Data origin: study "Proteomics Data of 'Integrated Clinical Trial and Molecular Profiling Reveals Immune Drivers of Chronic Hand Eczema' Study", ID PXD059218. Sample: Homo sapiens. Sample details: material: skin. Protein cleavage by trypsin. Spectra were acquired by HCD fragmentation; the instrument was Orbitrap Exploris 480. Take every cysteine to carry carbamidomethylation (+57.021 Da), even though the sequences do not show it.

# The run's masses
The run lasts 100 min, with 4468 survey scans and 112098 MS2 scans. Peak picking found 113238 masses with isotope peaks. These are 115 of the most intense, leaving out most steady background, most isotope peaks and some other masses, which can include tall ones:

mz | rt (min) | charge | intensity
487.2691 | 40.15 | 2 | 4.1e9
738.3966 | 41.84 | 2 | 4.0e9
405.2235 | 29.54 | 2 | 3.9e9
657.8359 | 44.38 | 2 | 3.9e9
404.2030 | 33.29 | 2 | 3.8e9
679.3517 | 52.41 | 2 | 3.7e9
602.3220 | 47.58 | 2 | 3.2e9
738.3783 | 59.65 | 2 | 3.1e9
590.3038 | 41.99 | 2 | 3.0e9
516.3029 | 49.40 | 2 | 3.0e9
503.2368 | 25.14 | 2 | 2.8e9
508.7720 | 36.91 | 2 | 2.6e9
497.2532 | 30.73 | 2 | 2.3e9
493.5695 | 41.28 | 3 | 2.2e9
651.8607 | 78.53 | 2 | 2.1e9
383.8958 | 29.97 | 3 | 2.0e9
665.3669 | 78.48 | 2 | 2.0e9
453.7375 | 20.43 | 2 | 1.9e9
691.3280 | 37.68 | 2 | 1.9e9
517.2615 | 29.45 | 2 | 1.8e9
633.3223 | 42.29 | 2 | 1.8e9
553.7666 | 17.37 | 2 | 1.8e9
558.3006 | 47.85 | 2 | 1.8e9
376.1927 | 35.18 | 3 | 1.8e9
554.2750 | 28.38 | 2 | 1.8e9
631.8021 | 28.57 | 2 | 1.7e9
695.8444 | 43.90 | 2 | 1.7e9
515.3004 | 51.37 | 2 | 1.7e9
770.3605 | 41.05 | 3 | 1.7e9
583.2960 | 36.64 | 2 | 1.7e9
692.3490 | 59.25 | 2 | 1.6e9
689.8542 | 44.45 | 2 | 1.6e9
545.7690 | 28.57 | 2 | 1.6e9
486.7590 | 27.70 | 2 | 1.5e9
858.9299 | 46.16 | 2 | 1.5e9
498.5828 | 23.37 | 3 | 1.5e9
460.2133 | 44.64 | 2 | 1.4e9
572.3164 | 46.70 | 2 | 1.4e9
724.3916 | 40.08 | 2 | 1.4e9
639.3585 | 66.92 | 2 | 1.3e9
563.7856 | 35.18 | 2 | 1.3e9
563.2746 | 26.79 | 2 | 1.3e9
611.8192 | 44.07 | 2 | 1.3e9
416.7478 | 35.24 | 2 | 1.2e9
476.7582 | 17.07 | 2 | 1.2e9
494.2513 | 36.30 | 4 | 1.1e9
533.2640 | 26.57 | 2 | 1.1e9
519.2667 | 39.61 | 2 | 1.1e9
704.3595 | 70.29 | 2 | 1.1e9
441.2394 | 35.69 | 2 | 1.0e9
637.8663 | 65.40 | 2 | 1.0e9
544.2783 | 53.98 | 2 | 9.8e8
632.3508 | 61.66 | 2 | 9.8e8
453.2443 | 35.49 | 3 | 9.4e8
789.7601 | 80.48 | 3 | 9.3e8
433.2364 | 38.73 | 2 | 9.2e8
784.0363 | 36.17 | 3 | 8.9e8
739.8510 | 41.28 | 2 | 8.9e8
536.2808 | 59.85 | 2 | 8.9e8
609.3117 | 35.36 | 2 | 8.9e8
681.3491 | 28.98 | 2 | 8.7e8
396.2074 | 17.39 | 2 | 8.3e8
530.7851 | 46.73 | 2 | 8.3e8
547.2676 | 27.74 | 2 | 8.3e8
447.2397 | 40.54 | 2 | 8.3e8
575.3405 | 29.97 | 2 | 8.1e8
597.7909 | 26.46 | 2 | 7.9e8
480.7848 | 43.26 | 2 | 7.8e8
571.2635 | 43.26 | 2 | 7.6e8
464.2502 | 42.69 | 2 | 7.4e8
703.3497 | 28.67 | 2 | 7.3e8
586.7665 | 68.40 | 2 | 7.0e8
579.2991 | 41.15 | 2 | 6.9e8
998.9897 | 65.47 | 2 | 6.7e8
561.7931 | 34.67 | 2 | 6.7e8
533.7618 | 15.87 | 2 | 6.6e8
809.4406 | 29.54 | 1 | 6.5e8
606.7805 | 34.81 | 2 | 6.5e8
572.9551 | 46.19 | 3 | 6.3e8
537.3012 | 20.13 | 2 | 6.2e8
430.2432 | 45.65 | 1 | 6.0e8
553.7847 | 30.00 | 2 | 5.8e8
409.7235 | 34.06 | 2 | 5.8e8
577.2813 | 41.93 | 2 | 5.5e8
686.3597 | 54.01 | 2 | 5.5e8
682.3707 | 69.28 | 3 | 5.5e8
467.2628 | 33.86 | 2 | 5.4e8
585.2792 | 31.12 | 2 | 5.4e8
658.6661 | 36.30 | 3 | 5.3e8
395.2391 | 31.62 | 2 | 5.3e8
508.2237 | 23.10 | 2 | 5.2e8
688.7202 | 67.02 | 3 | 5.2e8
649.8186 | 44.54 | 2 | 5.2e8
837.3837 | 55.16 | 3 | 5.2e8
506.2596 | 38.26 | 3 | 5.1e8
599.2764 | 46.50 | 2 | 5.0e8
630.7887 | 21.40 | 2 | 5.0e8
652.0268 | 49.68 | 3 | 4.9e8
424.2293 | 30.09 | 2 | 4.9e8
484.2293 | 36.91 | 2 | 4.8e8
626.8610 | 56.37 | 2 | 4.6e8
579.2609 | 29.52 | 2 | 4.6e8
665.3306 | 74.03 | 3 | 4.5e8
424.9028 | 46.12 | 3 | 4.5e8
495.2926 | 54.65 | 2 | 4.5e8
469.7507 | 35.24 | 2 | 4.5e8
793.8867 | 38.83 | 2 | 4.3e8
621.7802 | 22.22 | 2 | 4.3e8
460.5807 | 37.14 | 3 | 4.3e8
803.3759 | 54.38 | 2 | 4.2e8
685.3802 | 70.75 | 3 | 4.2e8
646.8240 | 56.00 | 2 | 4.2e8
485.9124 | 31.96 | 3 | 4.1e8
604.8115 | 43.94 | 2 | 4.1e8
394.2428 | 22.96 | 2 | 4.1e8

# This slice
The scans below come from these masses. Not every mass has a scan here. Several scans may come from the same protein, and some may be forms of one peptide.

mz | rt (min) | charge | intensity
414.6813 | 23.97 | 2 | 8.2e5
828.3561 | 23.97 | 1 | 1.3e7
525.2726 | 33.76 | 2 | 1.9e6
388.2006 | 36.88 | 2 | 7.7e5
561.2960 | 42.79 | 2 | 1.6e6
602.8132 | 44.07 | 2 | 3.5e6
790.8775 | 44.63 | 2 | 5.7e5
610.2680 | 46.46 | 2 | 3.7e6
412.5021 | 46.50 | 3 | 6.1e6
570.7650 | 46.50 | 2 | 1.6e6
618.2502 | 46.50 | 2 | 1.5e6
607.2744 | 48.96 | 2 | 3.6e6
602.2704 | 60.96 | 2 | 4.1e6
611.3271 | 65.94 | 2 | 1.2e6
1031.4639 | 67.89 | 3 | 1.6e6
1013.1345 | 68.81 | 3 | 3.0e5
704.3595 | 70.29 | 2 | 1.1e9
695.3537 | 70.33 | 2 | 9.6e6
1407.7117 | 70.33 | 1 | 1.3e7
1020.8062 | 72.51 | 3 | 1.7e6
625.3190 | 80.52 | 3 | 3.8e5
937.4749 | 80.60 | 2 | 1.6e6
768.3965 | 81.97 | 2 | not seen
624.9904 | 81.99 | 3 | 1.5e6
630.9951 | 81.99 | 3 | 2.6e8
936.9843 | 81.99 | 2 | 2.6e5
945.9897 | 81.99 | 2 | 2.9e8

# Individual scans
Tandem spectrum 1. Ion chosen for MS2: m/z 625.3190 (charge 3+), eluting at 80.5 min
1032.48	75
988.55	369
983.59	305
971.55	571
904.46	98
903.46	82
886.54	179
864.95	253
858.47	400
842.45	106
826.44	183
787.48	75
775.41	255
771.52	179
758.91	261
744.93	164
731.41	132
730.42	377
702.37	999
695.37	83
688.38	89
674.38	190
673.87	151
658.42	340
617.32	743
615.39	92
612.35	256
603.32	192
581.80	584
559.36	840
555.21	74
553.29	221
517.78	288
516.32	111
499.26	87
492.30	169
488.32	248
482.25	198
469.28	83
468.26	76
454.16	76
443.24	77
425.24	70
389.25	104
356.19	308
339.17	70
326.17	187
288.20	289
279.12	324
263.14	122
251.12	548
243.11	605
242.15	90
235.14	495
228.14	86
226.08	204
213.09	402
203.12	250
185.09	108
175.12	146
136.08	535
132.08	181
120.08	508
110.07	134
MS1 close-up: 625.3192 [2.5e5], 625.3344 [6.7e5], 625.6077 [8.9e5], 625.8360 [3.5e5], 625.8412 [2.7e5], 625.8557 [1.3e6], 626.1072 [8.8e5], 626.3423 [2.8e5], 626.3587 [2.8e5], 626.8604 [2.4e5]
Fragment assignments: {"y(1)": 175.12, "y(2)": 288.20, "y(4)": 499.26, "y(5)": 612.35, "y(6)": 775.41, "y(7)": 903.46, "b(2)": 243.11, "b(3)": 356.19, "b(6)": 695.37, "b(7)": 842.45, "b(2)-17": 226.08, "b(3)-17": 339.17, "immonium F": 120.08, "immonium Y": 136.08}
Likeliest peptide: QNLEPLFEQYIN[Ammonia-loss]NLR
Confidence: 35%
Alternatives: QNLEPLFEQYINN[Ammonia-loss]LR [35%]; another sequence or form [30%]
The doubt is over which residue is modified.

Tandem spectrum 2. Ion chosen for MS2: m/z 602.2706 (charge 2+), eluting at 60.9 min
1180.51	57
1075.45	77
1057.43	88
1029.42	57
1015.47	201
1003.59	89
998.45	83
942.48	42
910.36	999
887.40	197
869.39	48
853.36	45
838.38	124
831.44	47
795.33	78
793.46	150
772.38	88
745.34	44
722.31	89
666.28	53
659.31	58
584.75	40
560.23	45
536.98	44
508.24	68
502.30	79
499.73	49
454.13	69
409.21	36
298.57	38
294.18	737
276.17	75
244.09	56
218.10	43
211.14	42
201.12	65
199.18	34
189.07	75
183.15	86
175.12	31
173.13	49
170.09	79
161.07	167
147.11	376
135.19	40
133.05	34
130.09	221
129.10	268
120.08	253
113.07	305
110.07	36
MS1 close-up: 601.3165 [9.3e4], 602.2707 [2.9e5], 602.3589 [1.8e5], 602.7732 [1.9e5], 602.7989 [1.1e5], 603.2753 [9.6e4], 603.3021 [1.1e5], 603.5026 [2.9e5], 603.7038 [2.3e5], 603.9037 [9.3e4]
Fragment assignments: {"y(1)": 147.11, "y(2)": 294.18, "y(3)": 409.21, "y(4)": 560.23, "y(5)": 659.31, "y(6)": 772.38, "y(7)": 887.40, "y(8)": 1015.47, "y(8)^2+": 508.24, "b(2)": 189.07, "b(7)": 795.33, "b(8)": 910.36, "b(9)": 1057.43, "y(1)-18": 129.10, "y(1)-17": 130.09, "y(2)-18": 276.17, "y(7)-18": 869.39, "y(8)-17": 998.45, "y(8)-17^2+": 499.73, "a(2)": 161.07, "a(9)": 1029.42, "int. QD": 244.09, "immonium F": 120.08}
Likeliest peptide: GMQDLVEDFK with a sodium ion in place of a proton (+21.982 Da); the site is not settled
Confidence: 90%

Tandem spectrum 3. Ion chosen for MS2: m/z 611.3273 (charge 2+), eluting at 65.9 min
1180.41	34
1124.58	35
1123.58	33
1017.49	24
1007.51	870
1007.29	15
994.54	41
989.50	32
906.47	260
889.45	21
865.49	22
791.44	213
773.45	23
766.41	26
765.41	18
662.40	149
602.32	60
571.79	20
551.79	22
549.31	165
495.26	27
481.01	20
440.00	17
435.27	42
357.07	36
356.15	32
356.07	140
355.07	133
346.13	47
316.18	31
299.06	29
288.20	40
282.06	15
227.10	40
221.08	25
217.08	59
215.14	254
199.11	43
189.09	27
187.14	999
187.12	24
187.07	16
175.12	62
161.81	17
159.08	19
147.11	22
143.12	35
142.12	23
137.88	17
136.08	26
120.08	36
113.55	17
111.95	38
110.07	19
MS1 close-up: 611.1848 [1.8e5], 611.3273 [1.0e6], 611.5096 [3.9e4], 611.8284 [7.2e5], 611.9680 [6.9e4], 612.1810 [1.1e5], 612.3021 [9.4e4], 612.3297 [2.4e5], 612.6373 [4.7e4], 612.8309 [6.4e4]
Fragment assignments: {"y(1)": 175.12, "y(2)": 288.20, "y(3)": 435.27, "y(4)": 549.31, "y(5)": 662.40, "y(6)": 791.44, "y(7)": 906.47, "y(8)": 1007.51, "b(2)": 215.14, "b(3)": 316.18, "y(8)-18": 989.50, "y(8)-18^2+": 495.26, "y(9)-18^2+": 551.79, "a(2)": 187.14, "parent-18^2+": 602.32, "int. TD-28": 189.09, "int. TD": 217.08, "int. TDE": 346.13, "immonium F": 120.08}
Likeliest peptide: TLTDEINFLR
Confidence: 99%

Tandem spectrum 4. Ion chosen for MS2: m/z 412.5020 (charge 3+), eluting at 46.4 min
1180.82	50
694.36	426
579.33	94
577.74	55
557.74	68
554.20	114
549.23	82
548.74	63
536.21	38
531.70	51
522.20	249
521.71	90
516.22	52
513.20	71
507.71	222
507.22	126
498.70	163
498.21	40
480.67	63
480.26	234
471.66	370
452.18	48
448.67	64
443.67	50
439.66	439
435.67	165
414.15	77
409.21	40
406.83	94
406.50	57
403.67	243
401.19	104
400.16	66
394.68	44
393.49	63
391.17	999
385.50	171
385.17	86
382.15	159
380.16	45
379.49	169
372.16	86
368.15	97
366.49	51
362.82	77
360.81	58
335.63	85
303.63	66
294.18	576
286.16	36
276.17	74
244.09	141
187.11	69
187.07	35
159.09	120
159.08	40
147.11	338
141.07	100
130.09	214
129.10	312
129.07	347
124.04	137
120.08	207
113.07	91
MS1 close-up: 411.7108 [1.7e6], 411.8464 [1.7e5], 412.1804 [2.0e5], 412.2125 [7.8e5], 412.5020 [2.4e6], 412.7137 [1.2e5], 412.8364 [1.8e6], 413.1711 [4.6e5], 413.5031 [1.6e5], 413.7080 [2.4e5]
Compared with scan 2, the neutral mass is about 31.96 Da heavier. Shared peaks include that scan's y(1), y(2) and y(3).
Fragment assignments: {"y(1)": 147.11, "y(2)": 294.18, "y(3)": 409.21, "y(8)^2+": 516.22, "y(9)^3+": 393.49, "y(1)-18": 129.10, "y(1)-17": 130.09, "y(2)-18": 276.17, "y(8)-18^2+": 507.22, "y(8)-17^2+": 507.71, "b(2)-64": 141.07, "parent-64^3+": 391.17, "parent-18^3+": 406.50, "parent-17^3+": 406.83, "immonium F": 120.08}
Likeliest peptide: GM[Oxidation]QDLVEDFK with a calcium ion in place of two protons (+37.947 Da); the site is not settled
Confidence: 90%

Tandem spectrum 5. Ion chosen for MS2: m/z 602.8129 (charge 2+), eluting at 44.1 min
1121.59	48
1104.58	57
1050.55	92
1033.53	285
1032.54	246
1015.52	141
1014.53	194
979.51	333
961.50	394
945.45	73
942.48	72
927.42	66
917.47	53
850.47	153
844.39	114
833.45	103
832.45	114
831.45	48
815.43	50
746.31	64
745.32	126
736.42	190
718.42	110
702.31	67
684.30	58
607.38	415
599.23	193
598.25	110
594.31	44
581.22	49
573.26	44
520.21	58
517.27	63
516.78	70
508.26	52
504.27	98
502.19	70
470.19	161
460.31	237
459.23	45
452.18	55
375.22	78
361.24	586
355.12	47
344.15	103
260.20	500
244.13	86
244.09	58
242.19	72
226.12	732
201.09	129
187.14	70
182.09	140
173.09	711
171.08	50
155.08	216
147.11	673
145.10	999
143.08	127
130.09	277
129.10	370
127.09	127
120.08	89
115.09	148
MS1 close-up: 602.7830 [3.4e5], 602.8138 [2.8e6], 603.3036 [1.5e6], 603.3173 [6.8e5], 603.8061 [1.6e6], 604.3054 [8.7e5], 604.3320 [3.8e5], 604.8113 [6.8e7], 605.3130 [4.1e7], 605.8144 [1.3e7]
Fragment assignments: {"y(1)": 147.11, "y(2)": 260.20, "y(3)": 361.24, "y(4)": 460.31, "y(5)": 607.38, "y(6)": 736.42, "y(7)": 850.47, "y(8)": 961.50, "y(9)": 1032.54, "y(9)^2+": 516.78, "b(2)": 173.09, "b(3)": 244.13, "b(6)": 598.25, "b(7)": 745.32, "b(8)": 844.39, "y(1)-18": 129.10, "y(1)-17": 130.09, "y(2)-18": 242.19, "y(7)-18": 832.45, "y(7)-17": 833.45, "y(9)-18": 1014.53, "y(9)-17": 1015.52, "y(9)-17^2+": 508.26, "b(2)-18": 155.08, "b(3)-18": 226.12, "b(5)-17": 452.18, "b(6)-17": 581.22, "b(9)-18": 927.42, "a(2)": 145.10, "parent-17^2+": 594.31, "int. AA-28": 115.09, "int. AA": 143.08, "int. NE": 244.09, "int. E[Dehydrated]NE": 355.12, "int. E[Dehydrated]NEF": 502.19, "immonium F": 120.08}
Likeliest peptide: TAAE[Dehydrated]NEFVTLK
Confidence: 70%
Alternatives: T[Dehydrated]AAENEFVTLK [10%]; another sequence or form [20%]
The doubt is over which residue is modified.

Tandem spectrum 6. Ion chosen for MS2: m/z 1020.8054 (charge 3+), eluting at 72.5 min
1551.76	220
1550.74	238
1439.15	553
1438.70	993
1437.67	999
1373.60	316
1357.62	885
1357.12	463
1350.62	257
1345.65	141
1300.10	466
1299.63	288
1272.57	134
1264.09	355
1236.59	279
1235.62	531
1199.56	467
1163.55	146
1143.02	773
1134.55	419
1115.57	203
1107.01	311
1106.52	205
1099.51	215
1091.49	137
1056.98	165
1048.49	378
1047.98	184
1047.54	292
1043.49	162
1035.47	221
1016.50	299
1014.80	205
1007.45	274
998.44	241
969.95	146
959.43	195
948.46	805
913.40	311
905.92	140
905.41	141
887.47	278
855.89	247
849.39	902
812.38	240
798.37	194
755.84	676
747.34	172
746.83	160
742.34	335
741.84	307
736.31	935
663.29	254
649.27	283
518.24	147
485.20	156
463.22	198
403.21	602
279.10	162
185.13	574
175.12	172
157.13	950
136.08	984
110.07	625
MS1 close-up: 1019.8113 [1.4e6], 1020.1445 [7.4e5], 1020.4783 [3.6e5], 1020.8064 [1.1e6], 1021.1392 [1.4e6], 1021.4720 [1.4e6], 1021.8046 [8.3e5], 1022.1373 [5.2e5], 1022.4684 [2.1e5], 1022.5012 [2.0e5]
Fragment assignments: nothing assigned
Likeliest peptide: no confident match

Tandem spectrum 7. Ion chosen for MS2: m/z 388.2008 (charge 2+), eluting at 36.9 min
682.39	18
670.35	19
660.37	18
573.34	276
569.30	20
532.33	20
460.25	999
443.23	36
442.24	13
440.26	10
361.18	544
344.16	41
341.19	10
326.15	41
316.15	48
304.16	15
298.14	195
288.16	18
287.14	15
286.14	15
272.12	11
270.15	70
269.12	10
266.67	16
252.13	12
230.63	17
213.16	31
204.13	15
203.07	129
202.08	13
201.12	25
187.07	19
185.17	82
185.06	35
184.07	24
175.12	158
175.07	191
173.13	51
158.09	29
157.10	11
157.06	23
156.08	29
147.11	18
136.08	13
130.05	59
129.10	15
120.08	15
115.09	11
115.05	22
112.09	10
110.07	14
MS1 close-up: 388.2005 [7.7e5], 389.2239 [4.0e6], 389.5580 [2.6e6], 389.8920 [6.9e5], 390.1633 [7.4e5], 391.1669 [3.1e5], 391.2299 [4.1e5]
Fragment assignments: {"y(1)": 175.12, "y(2)": 304.16, "y(3)": 361.18, "y(4)": 460.25, "y(4)^2+": 230.63, "y(5)": 573.34, "y(6)": 660.37, "b(2)": 203.07, "b(3)": 316.15, "y(1)-17": 158.09, "y(2)-17": 287.14, "y(3)-17": 344.16, "y(4)-18": 442.24, "y(4)-17": 443.23, "b(2)-18": 185.06, "b(3)-18": 298.14, "a(2)": 175.07, "a(3)": 288.16, "int. VG-28": 129.10, "int. VG": 157.10, "int. SI-28": 173.13, "int. IV-28": 185.17, "int. GE": 187.07, "int. SI": 201.12, "int. IV": 213.16, "int. VGE": 286.14, "immonium R-17": 112.09}
Likeliest peptide: DSIVGER
Confidence: 99%

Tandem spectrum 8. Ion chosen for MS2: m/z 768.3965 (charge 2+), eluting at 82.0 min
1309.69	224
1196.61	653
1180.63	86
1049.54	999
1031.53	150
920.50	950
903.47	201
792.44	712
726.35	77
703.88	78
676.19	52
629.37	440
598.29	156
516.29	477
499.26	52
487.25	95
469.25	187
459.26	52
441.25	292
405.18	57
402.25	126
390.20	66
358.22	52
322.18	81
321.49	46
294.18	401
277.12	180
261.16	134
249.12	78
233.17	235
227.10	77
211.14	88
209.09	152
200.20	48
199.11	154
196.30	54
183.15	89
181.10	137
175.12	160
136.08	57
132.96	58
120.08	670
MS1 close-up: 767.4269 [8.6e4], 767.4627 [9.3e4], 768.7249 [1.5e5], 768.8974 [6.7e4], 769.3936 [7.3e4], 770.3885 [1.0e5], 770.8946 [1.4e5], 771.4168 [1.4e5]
Fragment assignments: {"y(1)": 175.12, "y(3)": 402.25, "y(4)": 516.29, "y(5)": 629.37, "y(6)": 792.44, "y(7)": 920.50, "y(8)": 1049.54, "y(9)": 1196.61, "y(10)": 1309.69, "y(11)^2+": 703.88, "b(2)": 227.10, "b(4)": 487.25, "y(4)-17": 499.26, "y(7)-17": 903.47, "y(8)-18": 1031.53, "b(2)-18": 209.09, "b(3)-18": 322.18, "b(4)-18": 469.25, "b(5)-18": 598.29, "b(6)-18": 726.35, "a(2)": 199.11, "a(4)": 459.26, "int. PL-28": 183.15, "int. PL": 211.14, "int. LF-28": 233.17, "int. FE-28": 249.12, "int. LF": 261.16, "int. FE": 277.12, "int. PLF": 358.22, "int. LFE": 390.20, "int. FEQ": 405.18, "immonium F": 120.08, "immonium Y": 136.08}
Likeliest peptide: EPLFEQYINNLR
Confidence: 99%

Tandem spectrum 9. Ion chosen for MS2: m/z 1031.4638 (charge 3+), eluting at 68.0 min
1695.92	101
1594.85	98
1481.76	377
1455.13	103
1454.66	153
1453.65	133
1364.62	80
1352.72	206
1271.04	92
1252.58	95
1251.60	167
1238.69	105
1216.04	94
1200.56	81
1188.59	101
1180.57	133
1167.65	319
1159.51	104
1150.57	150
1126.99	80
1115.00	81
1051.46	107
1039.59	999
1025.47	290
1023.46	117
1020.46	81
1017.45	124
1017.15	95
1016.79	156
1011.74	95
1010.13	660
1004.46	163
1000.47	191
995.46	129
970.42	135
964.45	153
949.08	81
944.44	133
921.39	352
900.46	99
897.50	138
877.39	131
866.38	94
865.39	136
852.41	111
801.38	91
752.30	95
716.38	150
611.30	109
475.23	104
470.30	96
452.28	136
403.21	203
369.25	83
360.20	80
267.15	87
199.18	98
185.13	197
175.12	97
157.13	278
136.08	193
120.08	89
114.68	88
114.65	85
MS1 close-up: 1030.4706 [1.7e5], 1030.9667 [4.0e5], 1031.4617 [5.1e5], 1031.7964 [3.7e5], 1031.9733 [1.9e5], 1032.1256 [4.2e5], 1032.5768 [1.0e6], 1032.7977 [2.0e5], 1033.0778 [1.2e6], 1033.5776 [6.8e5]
Fragment assignments: {"y(1)": 175.12, "y(3)": 403.21, "y(6)": 752.30, "y(7)": 865.39, "y(8)": 964.45, "y(10)": 1150.57, "y(11)": 1251.60, "y(13)": 1453.65, "y(15)^2+": 852.41, "y(25)^2+": 1454.66, "b(2)": 185.13, "b(16)^2+": 921.39, "y(8)-64": 900.46, "y(18)-18^2+": 1023.46, "y(22)-17^2+": 1252.58, "a(2)": 157.13, "parent-64^3+": 1010.13, "parent-18^3+": 1025.47, "immonium Y": 136.08}
Likeliest peptide: ALYDAELSQMQTHISDTSVVLSM[Oxidation]DNNR, carrying a potassium ion in place of a proton (+37.956 Da) at an undetermined site
Confidence: 40%
Alternatives: another sequence or form [60%]

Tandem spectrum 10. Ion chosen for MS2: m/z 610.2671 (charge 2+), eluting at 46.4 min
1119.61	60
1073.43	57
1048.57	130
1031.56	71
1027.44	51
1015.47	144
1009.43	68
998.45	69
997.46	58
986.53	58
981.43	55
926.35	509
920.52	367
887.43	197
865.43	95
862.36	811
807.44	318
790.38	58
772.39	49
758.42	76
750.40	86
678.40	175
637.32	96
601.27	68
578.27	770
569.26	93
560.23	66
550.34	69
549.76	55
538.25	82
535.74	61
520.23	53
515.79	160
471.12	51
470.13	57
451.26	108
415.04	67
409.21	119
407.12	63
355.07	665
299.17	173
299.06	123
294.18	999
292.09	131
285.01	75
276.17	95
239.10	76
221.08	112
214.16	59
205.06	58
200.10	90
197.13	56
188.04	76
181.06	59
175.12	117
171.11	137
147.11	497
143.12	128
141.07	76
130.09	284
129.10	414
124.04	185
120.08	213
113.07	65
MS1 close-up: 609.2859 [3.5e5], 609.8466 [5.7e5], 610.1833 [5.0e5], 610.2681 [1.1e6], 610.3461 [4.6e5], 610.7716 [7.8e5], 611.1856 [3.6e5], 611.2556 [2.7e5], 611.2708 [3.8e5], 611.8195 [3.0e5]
Relative to scan 2, the neutral mass is about 15.99 Da heavier. The peaks in common include scan 2's y(1), y(2), y(3) and y(8). Moved by the same mass: scan 2's b(2) to 205.06, b(8) to 926.35, b(9) to 1073.43.
Fragment assignments: {"y(1)": 147.11, "y(2)": 294.18, "y(3)": 409.21, "y(4)": 538.25, "y(5)": 637.32, "y(6)": 750.40, "y(7)": 887.43, "y(8)": 1015.47, "b(2)": 205.06, "b(4)": 470.13, "b(8)": 926.35, "b(9)": 1073.43, "y(1)-18": 129.10, "y(1)-17": 130.09, "y(2)-18": 276.17, "y(8)-18": 997.46, "y(8)-17": 998.45, "b(2)-64": 141.07, "b(8)-64": 862.36, "b(9)-64": 1009.43, "parent-64^2+": 578.27, "parent-18^2+": 601.27, "immonium F": 120.08}
Likeliest peptide: GM[Oxidation]QDLVEDFK + a sodium ion in place of a proton (+21.982 Da) (site open)
Confidence: 90%

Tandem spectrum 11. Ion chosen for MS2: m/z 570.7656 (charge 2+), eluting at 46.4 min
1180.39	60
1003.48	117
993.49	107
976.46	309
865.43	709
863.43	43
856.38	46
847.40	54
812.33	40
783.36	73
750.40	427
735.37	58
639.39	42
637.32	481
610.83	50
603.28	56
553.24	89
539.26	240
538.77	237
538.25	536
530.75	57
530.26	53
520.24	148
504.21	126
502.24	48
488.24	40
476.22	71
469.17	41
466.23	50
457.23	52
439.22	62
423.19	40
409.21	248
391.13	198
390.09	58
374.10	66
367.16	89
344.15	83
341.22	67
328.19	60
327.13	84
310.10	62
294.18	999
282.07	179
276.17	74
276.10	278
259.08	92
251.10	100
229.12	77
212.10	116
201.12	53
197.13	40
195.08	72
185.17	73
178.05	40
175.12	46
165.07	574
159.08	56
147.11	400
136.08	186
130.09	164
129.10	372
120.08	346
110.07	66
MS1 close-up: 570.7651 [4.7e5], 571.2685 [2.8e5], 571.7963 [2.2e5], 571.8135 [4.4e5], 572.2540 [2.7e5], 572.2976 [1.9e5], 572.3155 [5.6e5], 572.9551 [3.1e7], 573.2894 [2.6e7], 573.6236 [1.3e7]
Compared with scan 10, this peptide measures about 79.00 Da lighter. Shared peaks include scan 10's y(1), y(2), y(3), y(4), y(5) and y(6). Shifted by that mass: scan 10's b(4) to 391.13 (b(3) here).
Fragment assignments: {"y(1)": 147.11, "y(2)": 294.18, "y(3)": 409.21, "y(4)": 538.25, "y(5)": 637.32, "y(6)": 750.40, "y(7)": 865.43, "y(8)": 993.49, "b(2)": 276.10, "b(3)": 391.13, "b(4)": 504.21, "b(5)": 603.28, "y(1)-18": 129.10, "y(1)-17": 130.09, "y(2)-18": 276.17, "y(4)-18": 520.24, "y(8)-17": 976.46, "y(8)-18^2+": 488.24, "b(2)-64": 212.10, "b(2)-17": 259.08, "b(3)-64": 327.13, "b(3)-17": 374.10, "a(4)": 476.22, "parent-64^2+": 538.77, "int. DL-28": 201.12, "int. DL": 229.12, "int. DLV": 328.19, "int. VED": 344.15, "immonium F": 120.08, "parent-64^2+ isotope": 539.26}
Likeliest peptide: M[Oxidation]QDLVEDFK
Confidence: 99%

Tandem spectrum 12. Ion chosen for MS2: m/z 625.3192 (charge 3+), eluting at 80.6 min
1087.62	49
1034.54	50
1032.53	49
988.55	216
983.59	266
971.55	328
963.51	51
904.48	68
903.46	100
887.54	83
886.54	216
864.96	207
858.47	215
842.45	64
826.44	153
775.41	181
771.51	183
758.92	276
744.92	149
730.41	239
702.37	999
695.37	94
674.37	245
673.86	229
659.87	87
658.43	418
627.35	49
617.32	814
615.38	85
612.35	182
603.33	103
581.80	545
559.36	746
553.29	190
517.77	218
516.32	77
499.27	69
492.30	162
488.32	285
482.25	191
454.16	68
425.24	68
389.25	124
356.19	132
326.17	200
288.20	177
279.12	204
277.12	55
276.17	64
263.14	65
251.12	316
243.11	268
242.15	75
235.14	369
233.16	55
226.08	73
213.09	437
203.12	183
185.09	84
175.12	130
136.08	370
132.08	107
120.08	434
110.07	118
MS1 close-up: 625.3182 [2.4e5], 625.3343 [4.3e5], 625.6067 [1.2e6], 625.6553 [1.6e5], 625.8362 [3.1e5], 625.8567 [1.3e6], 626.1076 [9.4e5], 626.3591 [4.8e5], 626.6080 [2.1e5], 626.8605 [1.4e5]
Fragment assignments: {"y(1)": 175.12, "y(2)": 288.20, "y(4)": 499.27, "y(5)": 612.35, "y(6)": 775.41, "y(7)": 903.46, "y(8)": 1032.53, "b(2)": 243.11, "b(3)": 356.19, "b(6)": 695.37, "b(7)": 842.45, "b(2)-17": 226.08, "immonium F": 120.08, "immonium Y": 136.08}
Likeliest peptide: QNLEPLFEQYIN[Ammonia-loss]NLR
Confidence: 35%
Alternatives: QNLEPLFEQYINN[Ammonia-loss]LR [35%]; another sequence or form [30%]
The doubt is over which residue is modified.

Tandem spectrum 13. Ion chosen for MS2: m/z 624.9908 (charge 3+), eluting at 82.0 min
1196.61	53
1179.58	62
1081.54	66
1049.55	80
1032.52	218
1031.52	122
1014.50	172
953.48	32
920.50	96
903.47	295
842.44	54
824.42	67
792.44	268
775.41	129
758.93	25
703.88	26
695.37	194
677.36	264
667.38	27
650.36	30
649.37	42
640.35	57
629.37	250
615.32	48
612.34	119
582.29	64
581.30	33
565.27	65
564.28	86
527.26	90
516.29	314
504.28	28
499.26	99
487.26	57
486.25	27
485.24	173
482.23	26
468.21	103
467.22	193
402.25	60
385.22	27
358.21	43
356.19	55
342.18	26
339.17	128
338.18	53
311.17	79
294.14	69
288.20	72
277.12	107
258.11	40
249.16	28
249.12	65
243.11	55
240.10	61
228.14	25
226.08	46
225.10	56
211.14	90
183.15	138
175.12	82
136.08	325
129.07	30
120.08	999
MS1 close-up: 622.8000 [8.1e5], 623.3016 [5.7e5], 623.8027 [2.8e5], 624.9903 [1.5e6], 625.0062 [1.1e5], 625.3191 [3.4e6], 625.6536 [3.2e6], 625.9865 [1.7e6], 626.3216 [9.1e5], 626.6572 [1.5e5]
Relative to scan 8, the neutral mass is about 337.17 Da heavier. Recurring here: scan 8's y(1), y(3), y(4), y(5), y(6) and y(7).
Fragment assignments: {"y(1)": 175.12, "y(2)": 288.20, "y(3)": 402.25, "y(4)": 516.29, "y(5)": 629.37, "y(6)": 792.44, "y(7)": 920.50, "y(8)": 1031.52, "b(2)": 243.11, "b(3)": 356.19, "b(4)": 485.24, "b(5)": 582.29, "b(6)": 695.37, "b(7)": 842.44, "b(8)": 953.48, "b(9)": 1081.54, "y(3)-17": 385.22, "y(4)-17": 499.26, "y(5)-17": 612.34, "y(6)-17": 775.41, "y(7)-17": 903.47, "y(8)-17": 1014.50, "b(2)-18": 225.10, "b(2)-17": 226.08, "b(3)-18": 338.18, "b(3)-17": 339.17, "b(4)-18": 467.22, "b(4)-17": 468.21, "b(5)-18": 564.28, "b(6)-18": 677.36, "b(7)-18": 824.42, "a(6)": 667.38, "int. PL-28": 183.15, "int. PL": 211.14, "int. NL": 228.14, "int. E[Dehydrated]Q": 240.10, "int. INN": 342.18, "int. PLF": 358.21, "int. EPLF": 487.26, "immonium F": 120.08, "immonium Y": 136.08}
Likeliest peptide: QNLEPLFE[Dehydrated]QYINNLR
Confidence: 90%

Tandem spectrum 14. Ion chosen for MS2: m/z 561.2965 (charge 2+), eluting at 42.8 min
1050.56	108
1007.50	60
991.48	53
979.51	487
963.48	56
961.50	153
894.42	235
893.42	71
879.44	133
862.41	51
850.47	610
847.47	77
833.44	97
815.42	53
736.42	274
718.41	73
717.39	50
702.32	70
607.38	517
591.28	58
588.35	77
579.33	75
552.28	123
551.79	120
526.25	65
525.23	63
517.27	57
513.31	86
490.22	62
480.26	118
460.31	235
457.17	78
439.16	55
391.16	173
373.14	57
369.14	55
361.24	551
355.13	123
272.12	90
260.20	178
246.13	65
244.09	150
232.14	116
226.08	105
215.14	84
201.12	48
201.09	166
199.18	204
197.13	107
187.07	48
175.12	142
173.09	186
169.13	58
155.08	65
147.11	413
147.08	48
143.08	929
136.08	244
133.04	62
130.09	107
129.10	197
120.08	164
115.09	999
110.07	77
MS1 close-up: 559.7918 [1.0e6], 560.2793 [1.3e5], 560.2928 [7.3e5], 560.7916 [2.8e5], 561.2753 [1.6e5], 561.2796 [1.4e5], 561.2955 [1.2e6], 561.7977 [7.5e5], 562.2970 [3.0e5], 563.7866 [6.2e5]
Fragment assignments: {"y(1)": 147.11, "y(2)": 260.20, "y(3)": 361.24, "y(4)": 460.31, "y(5)": 607.38, "y(6)": 736.42, "y(7)": 850.47, "y(8)": 979.51, "y(9)": 1050.56, "b(2)": 143.08, "b(3)": 272.12, "y(1)-18": 129.10, "y(1)-17": 130.09, "y(6)-18": 718.41, "y(7)-17": 833.44, "y(8)-18": 961.50, "y(9)-17^2+": 517.27, "b(4)-17": 369.14, "a(2)": 115.09, "parent-18^2+": 552.28, "int. AE-28": 173.09, "int. TL-18": 197.13, "int. AE": 201.09, "int. VT": 201.12, "int. TL": 215.14, "int. EN-18": 226.08, "int. EN": 244.09, "immonium F": 120.08}
Likeliest peptide: AAENEFVTLK
Confidence: 99%

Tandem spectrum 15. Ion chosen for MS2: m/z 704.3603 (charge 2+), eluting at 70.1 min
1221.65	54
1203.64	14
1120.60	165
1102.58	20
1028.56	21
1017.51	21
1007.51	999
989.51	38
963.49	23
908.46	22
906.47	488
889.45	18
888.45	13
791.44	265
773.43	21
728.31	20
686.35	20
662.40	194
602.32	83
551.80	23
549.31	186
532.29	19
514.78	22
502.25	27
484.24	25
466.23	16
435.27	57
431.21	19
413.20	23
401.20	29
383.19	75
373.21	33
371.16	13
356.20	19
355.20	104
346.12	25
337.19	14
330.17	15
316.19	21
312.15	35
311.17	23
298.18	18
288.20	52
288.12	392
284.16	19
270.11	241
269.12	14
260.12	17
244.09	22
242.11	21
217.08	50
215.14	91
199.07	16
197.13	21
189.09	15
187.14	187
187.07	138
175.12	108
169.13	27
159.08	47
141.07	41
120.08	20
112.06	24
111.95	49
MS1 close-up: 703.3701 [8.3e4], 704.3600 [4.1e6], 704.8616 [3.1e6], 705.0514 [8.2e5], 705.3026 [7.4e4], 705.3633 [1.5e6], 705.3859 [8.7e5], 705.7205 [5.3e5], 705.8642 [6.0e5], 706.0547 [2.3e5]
Relative to scan 3, this peptide measures about 186.07 Da heavier. The peaks in common include that scan's y(1), y(2), y(3), y(4), y(5), y(6), y(7) and y(8). Shifted by that mass: scan 3's b(2) to 401.20 (b(4) here), b(3) to 502.25 (b(5) here).
Fragment assignments: {"y(1)": 175.12, "y(2)": 288.20, "y(3)": 435.27, "y(4)": 549.31, "y(5)": 662.40, "y(6)": 791.44, "y(7)": 906.47, "y(8)": 1007.51, "y(9)": 1120.60, "y(10)": 1221.65, "b(2)": 187.07, "b(3)": 288.12, "b(4)": 401.20, "b(5)": 502.25, "y(4)-17": 532.29, "y(6)-18": 773.43, "y(7)-18": 888.45, "y(8)-18": 989.51, "y(9)-18": 1102.58, "y(9)-18^2+": 551.80, "y(10)-18": 1203.64, "y(10)-18^2+": 602.32, "b(3)-18": 270.11, "b(4)-18": 383.19, "b(5)-18": 484.24, "b(7)-18": 728.31, "a(2)": 159.08, "a(3)": 260.12, "a(4)": 373.21, "int. TL-28": 187.14, "int. DT-28": 189.09, "int. TL-18": 197.13, "int. DT-18": 199.07, "int. TL": 215.14, "int. DT": 217.08, "int. TLT-18": 298.18, "int. DTL-18": 312.15, "int. TLT": 316.19, "int. DTL": 330.17, "int. TDE": 346.12, "int. DTLT": 431.21, "immonium F": 120.08}
Likeliest peptide: ADTLTDEINFLR
Confidence: 99%

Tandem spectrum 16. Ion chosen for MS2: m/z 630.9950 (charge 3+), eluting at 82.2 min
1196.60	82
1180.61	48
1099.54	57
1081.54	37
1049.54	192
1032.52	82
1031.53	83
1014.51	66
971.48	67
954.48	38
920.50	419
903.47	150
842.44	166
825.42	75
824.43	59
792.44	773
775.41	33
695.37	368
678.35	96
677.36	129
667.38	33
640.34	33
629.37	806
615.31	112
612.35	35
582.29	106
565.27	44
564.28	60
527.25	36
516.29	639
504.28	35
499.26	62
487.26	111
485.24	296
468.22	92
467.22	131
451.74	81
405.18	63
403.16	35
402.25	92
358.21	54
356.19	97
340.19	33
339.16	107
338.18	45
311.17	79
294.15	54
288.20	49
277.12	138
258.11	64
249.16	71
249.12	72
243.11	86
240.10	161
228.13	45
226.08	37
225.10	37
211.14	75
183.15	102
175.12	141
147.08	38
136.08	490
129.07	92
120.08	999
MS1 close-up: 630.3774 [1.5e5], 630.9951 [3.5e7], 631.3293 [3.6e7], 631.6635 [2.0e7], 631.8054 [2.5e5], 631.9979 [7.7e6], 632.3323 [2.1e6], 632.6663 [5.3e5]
Compared with scan 13, the neutral mass is about 18.01 Da heavier. The peaks in common include scan 13's b(7), y(1), y(2), y(3), y(4), y(5), y(6) and y(7). Shifted by that mass: scan 13's b(8) to 971.48, b(9) to 1099.54, y(8) to 1049.54.
Fragment assignments: {"y(1)": 175.12, "y(2)": 288.20, "y(3)": 402.25, "y(4)": 516.29, "y(5)": 629.37, "y(6)": 792.44, "y(7)": 920.50, "y(8)": 1049.54, "y(9)": 1196.60, "b(2)": 243.11, "b(3)": 356.19, "b(4)": 485.24, "b(5)": 582.29, "b(6)": 695.37, "b(7)": 842.44, "b(8)": 971.48, "b(9)": 1099.54, "y(4)-17": 499.26, "y(5)-17": 612.35, "y(6)-17": 775.41, "y(7)-17": 903.47, "y(8)-18": 1031.53, "y(8)-17": 1032.52, "b(2)-18": 225.10, "b(2)-17": 226.08, "b(3)-18": 338.18, "b(4)-18": 467.22, "b(5)-18": 564.28, "b(6)-18": 677.36, "b(6)-17": 678.35, "b(7)-18": 824.43, "b(7)-17": 825.42, "b(9)-18": 1081.54, "a(6)": 667.38, "int. PL-28": 183.15, "int. PL": 211.14, "int. NL": 228.13, "int. EQ-18": 240.10, "int. FE-28": 249.12, "int. EQ": 258.11, "int. FE": 277.12, "int. LEP": 340.19, "int. PLF": 358.21, "int. FEQ": 405.18, "int. EPLF": 487.26, "int. PLFEQ": 615.31, "immonium F": 120.08, "immonium Y": 136.08}
Likeliest peptide: QNLEPLFEQYINNLR
Confidence: 99%

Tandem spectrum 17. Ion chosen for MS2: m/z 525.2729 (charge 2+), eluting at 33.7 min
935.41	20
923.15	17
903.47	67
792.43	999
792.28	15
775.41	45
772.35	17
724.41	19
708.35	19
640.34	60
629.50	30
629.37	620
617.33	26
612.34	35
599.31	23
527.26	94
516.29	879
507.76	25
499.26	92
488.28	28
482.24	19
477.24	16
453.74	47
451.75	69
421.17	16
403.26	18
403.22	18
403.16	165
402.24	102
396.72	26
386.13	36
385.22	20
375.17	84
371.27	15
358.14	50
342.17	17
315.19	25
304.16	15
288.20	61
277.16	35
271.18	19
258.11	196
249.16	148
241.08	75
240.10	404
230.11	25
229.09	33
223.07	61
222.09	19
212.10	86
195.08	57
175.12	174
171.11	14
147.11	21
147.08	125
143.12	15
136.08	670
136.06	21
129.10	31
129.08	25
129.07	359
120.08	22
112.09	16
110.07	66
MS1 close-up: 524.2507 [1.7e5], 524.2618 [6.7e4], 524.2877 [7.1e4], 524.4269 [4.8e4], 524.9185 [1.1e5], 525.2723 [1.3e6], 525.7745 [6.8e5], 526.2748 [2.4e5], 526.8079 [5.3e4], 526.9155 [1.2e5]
Compared with scan 8, the neutral mass is about 486.25 Da lighter. Recurring here: scan 8's y(1), y(3), y(4), y(5) and y(6).
Fragment assignments: {"y(1)": 175.12, "y(2)": 288.20, "y(3)": 402.24, "y(4)": 516.29, "y(5)": 629.37, "y(5)^2+": 315.19, "y(6)": 792.43, "y(6)^2+": 396.72, "b(2)": 258.11, "b(3)": 421.17, "y(2)-17": 271.18, "y(3)-17": 385.22, "y(4)-17": 499.26, "y(5)-17": 612.34, "y(6)-17": 775.41, "y(7)-17": 903.47, "b(2)-18": 240.10, "b(2)-17": 241.08, "b(3)-18": 403.16, "a(2)": 230.11, "int. NN": 229.09, "int. YI-28": 249.16, "int. YI": 277.16, "immonium R-17": 112.09, "immonium Y": 136.08}
Likeliest peptide: EQYINNLR
Confidence: 99%

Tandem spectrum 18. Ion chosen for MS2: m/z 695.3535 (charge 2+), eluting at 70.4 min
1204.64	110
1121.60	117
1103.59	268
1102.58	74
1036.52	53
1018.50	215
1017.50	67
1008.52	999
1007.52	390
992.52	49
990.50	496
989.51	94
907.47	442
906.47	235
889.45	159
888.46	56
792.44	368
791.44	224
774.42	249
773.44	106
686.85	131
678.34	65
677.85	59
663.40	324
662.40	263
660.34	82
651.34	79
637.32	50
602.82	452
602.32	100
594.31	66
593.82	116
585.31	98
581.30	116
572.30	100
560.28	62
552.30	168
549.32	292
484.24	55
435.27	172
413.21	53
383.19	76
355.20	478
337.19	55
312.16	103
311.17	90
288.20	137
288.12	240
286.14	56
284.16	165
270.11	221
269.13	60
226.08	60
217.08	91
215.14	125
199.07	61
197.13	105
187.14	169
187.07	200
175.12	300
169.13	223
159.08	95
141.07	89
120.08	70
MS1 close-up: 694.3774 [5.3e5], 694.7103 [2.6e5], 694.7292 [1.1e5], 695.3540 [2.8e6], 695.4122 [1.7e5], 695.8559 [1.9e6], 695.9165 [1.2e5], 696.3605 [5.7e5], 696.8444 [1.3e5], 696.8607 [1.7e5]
Fragment assignments: nothing assigned
Likeliest peptide: unassigned

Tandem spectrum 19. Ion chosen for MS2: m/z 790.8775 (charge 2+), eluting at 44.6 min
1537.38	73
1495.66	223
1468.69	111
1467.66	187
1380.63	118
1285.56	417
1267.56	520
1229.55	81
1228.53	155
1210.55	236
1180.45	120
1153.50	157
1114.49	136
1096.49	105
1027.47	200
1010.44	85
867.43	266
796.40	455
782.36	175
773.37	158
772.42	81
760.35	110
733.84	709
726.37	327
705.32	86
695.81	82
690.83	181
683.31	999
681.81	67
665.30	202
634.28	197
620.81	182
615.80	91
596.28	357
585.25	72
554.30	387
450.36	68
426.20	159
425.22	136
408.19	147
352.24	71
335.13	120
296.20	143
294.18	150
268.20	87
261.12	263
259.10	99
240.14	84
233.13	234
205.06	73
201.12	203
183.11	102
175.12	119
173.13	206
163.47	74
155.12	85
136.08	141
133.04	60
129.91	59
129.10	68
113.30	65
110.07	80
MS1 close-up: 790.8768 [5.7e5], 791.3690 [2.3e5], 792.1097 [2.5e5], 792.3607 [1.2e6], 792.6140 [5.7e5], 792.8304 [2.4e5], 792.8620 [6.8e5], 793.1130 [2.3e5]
Fragment assignments: nothing assigned
Likeliest peptide: none found

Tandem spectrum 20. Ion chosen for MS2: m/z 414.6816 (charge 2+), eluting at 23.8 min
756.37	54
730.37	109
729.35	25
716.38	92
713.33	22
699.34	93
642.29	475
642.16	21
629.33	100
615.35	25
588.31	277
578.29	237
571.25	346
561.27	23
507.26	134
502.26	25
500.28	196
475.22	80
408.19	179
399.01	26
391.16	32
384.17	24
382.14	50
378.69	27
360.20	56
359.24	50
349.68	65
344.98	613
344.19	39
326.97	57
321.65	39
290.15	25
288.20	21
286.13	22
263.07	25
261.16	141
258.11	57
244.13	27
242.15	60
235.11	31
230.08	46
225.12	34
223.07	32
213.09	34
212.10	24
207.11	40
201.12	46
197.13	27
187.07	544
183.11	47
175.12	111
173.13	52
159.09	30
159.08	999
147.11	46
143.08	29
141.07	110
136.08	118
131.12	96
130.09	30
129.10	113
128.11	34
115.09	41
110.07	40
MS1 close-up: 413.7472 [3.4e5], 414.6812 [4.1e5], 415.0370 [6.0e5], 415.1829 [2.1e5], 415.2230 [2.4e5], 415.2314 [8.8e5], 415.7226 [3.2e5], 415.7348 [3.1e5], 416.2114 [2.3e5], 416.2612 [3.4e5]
Fragment assignments: {"y(1)": 147.11, "y(2)": 261.16, "y(3)": 408.19, "y(4)": 571.25, "y(4)^2+": 286.13, "y(5)": 642.29, "y(5)^2+": 321.65, "y(6)": 713.33, "b(2)": 187.07, "b(3)": 258.11, "y(1)-18": 129.10, "y(1)-17": 130.09, "y(2)-17": 244.13, "y(3)-64": 344.19, "y(3)-17": 391.16, "y(4)-64": 507.26, "y(5)-64": 578.29, "a(2)": 159.08, "int. AA-28": 115.09, "int. AA": 143.08, "int. AY-28": 207.11, "int. AY": 235.11, "int. AYM[Oxidation]": 382.14, "immonium Y": 136.08}
Likeliest peptide: DAAYM[Oxidation]NK
Confidence: 99%

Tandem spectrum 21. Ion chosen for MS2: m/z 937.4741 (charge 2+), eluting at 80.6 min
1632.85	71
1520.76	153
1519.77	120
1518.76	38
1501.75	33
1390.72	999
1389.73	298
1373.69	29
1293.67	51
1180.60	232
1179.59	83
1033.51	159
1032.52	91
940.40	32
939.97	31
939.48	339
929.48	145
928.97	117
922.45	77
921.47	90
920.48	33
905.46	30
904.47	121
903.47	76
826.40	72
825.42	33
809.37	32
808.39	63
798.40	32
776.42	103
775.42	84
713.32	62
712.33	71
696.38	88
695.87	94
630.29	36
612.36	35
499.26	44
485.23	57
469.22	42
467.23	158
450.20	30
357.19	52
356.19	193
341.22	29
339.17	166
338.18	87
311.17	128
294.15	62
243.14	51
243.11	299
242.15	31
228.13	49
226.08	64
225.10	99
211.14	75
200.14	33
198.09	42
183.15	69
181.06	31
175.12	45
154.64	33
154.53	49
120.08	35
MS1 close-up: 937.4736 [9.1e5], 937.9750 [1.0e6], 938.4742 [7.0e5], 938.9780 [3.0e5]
Fragment assignments: {"y(1)": 175.12, "y(4)": 499.26, "y(5)": 612.36, "y(6)": 775.42, "y(7)": 903.47, "y(8)": 1032.52, "y(9)": 1179.59, "y(11)": 1389.73, "y(12)": 1518.76, "b(2)": 243.11, "b(3)": 356.19, "b(4)": 485.23, "y(12)-17": 1501.75, "b(2)-18": 225.10, "b(2)-17": 226.08, "b(3)-18": 338.18, "b(3)-17": 339.17, "b(4)-18": 467.23, "b(7)-17": 825.42, "parent-17^2+": 928.97, "immonium F": 120.08, "parent-17^2+ isotope": 929.48}
Likeliest peptide: QNLEPLFEQYIN[Ammonia-loss]NLR
Confidence: 35%
Alternatives: QNLEPLFEQYINN[Ammonia-loss]LR [35%]; another sequence or form [30%]
The doubt is over which residue is modified.

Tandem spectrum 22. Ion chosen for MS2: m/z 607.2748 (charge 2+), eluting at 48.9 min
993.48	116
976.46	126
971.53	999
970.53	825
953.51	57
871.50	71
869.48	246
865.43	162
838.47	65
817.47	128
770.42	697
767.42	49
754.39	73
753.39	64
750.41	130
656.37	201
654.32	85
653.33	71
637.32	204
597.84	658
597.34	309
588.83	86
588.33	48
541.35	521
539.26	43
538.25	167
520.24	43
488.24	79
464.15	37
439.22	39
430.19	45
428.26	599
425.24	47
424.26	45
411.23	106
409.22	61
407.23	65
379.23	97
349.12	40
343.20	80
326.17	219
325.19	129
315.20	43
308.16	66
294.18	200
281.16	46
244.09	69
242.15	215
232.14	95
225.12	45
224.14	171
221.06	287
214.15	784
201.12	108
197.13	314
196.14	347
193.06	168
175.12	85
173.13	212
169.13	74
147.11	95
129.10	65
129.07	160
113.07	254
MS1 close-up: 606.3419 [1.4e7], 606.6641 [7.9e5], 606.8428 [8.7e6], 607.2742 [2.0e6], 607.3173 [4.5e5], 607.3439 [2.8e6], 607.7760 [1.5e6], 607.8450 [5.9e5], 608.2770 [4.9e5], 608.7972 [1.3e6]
Compared with scan 10, the neutral mass is about 5.98 Da lighter. Recurring here: scan 10's y(1), y(2), y(4), y(5) and y(6). Shifted by that mass: scan 10's b(4) to 464.15.
Fragment assignments: {"y(1)": 147.11, "y(2)": 294.18, "y(4)": 538.25, "y(5)": 637.32, "y(6)": 750.41, "y(7)": 865.43, "y(8)": 993.48, "b(2)": 221.06, "b(3)": 349.12, "b(4)": 464.15, "y(1)-18": 129.10, "y(4)-18": 520.24, "y(8)-17": 976.46, "y(8)-18^2+": 488.24, "a(2)": 193.06}
Likeliest peptide: GM[Dioxidation]QDLVEDFK
Confidence: 85%
Alternatives: another sequence or form [15%]

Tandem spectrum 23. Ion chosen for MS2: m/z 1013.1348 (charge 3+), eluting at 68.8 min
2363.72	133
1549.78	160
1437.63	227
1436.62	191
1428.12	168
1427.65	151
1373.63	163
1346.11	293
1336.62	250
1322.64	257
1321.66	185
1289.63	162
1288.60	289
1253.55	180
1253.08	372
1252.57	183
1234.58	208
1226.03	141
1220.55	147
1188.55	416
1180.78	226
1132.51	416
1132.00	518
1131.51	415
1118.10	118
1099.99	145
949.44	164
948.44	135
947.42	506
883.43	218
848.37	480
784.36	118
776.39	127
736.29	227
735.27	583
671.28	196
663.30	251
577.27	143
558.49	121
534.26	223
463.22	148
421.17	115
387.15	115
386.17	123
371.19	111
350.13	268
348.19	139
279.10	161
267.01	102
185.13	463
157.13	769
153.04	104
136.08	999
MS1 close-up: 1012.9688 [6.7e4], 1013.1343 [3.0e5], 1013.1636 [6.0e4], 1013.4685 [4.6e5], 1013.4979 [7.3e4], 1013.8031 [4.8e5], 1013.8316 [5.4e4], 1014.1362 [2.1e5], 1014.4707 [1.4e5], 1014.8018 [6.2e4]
Fragment assignments: {"y(3)": 386.17, "y(6)": 735.27, "y(7)": 848.37, "y(8)": 947.42, "y(11)": 1234.58, "y(13)": 1436.62, "y(20)^2+": 1131.51, "y(22)^2+": 1252.57, "b(2)": 185.13, "b(3)": 348.19, "b(4)": 463.22, "b(5)": 534.26, "b(6)": 663.30, "b(7)": 776.39, "y(7)-64": 784.36, "y(8)-64": 883.43, "y(17)-18^2+": 949.44, "y(24)-18^2+": 1336.62, "a(2)": 157.13, "int. YD": 279.10, "int. YDA": 350.13, "immonium Y": 136.08, "y(22)^2+ isotope": 1253.08, "y(13) isotope": 1437.63}
Likeliest peptide: ALYDAELSQMQTHISDTSVVLSM[Oxidation]DN[Ammonia-loss]NR
Confidence: 20%
Alternatives: ALYDAELSQMQTHISDTSVVLSM[Oxidation]DNN[Ammonia-loss]R [20%]; another sequence or form [60%]
The doubt is over which residue is modified.

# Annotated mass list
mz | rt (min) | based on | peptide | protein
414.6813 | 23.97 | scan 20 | DAAYM[Oxidation]NK | KRT6A (or a close relative)
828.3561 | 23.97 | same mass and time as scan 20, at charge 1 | DAAYM[Oxidation]NK | KRT6A (or a close relative)
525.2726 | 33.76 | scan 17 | EQYINNLR | KRT6A (or a close relative)
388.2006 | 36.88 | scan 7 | DSIVGER | KRT6A (or a close relative)
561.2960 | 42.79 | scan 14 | AAENEFVTLK | KRT6A (or a close relative)
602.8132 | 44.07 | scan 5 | TAAE[Dehydrated]NEFVTLK (uncertain) | KRT6A (or a close relative), if the peptide is right
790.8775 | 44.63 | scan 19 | unassigned | -
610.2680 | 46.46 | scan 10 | GM[Oxidation]QDLVEDFK plus a sodium ion in place of a proton (+21.982 Da), site not determined | KRT6A (or a close relative)
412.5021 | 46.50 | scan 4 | GM[Oxidation]QDLVEDFK plus a calcium ion in place of two protons (+37.947 Da), site not determined | KRT6A (or a close relative)
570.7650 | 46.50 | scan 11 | M[Oxidation]QDLVEDFK | KRT6A (or a close relative)
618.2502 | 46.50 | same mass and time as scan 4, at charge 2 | GM[Oxidation]QDLVEDFK + a calcium ion in place of two protons (+37.947 Da) (site open) | KRT6A (or a close relative)
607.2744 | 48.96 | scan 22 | GM[Dioxidation]QDLVEDFK | KRT6A (or a close relative)
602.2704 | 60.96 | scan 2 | GMQDLVEDFK plus a sodium ion in place of a proton (+21.982 Da), site not determined | KRT6A (or a close relative)
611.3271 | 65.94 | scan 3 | TLTDEINFLR | KRT6A (or a close relative)
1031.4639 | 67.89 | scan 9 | ALYDAELSQMQTHISDTSVVLSM[Oxidation]DNNR, carrying a potassium ion in place of a proton (+37.956 Da) at an undetermined site (only a guess) | KRT6A (or a close relative), if the peptide is right
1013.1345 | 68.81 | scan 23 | ALYDAELSQMQTHISDTSVVLSM[Oxidation]DN[Ammonia-loss]NR (only a guess) | KRT6A (or a close relative), if the peptide is right
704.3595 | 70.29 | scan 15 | ADTLTDEINFLR | KRT6A (or a close relative)
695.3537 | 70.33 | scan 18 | unassigned | -
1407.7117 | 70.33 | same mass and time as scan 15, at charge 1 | ADTLTDEINFLR | KRT6A (or a close relative)
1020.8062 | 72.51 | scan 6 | unassigned | -
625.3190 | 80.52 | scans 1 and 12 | QNLEPLFEQYIN[Ammonia-loss]NLR (only a guess) | KRT6A (or a close relative), if the peptide is right
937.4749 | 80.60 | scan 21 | QNLEPLFEQYIN[Ammonia-loss]NLR (only a guess) | KRT6A (or a close relative), if the peptide is right
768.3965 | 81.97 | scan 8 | EPLFEQYINNLR | KRT6A (or a close relative)
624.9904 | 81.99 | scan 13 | QNLEPLFE[Dehydrated]QYINNLR | KRT6A (or a close relative)
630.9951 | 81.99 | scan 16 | QNLEPLFEQYINNLR | KRT6A (or a close relative)
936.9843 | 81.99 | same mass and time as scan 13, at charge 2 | QNLEPLFE[Dehydrated]QYINNLR | KRT6A (or a close relative)
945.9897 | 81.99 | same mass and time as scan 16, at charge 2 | QNLEPLFEQYINNLR | KRT6A (or a close relative)

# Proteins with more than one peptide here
- Scans 2, 3, 4, 7, 8, 10, 11, 13, 14, 15, 16, 17, 20 and 22: 10 peptides of Keratin, type II cytoskeletal 6A (KRT6A, P02538). These scans cover residues 208-222, 226-232, 241-250, 262-271, 275-281 and 288-299 of its 564 residues. 9 of the peptides could also come from a close relative. Scans 1, 5, 9, 12, 21 and 23 may belong here too.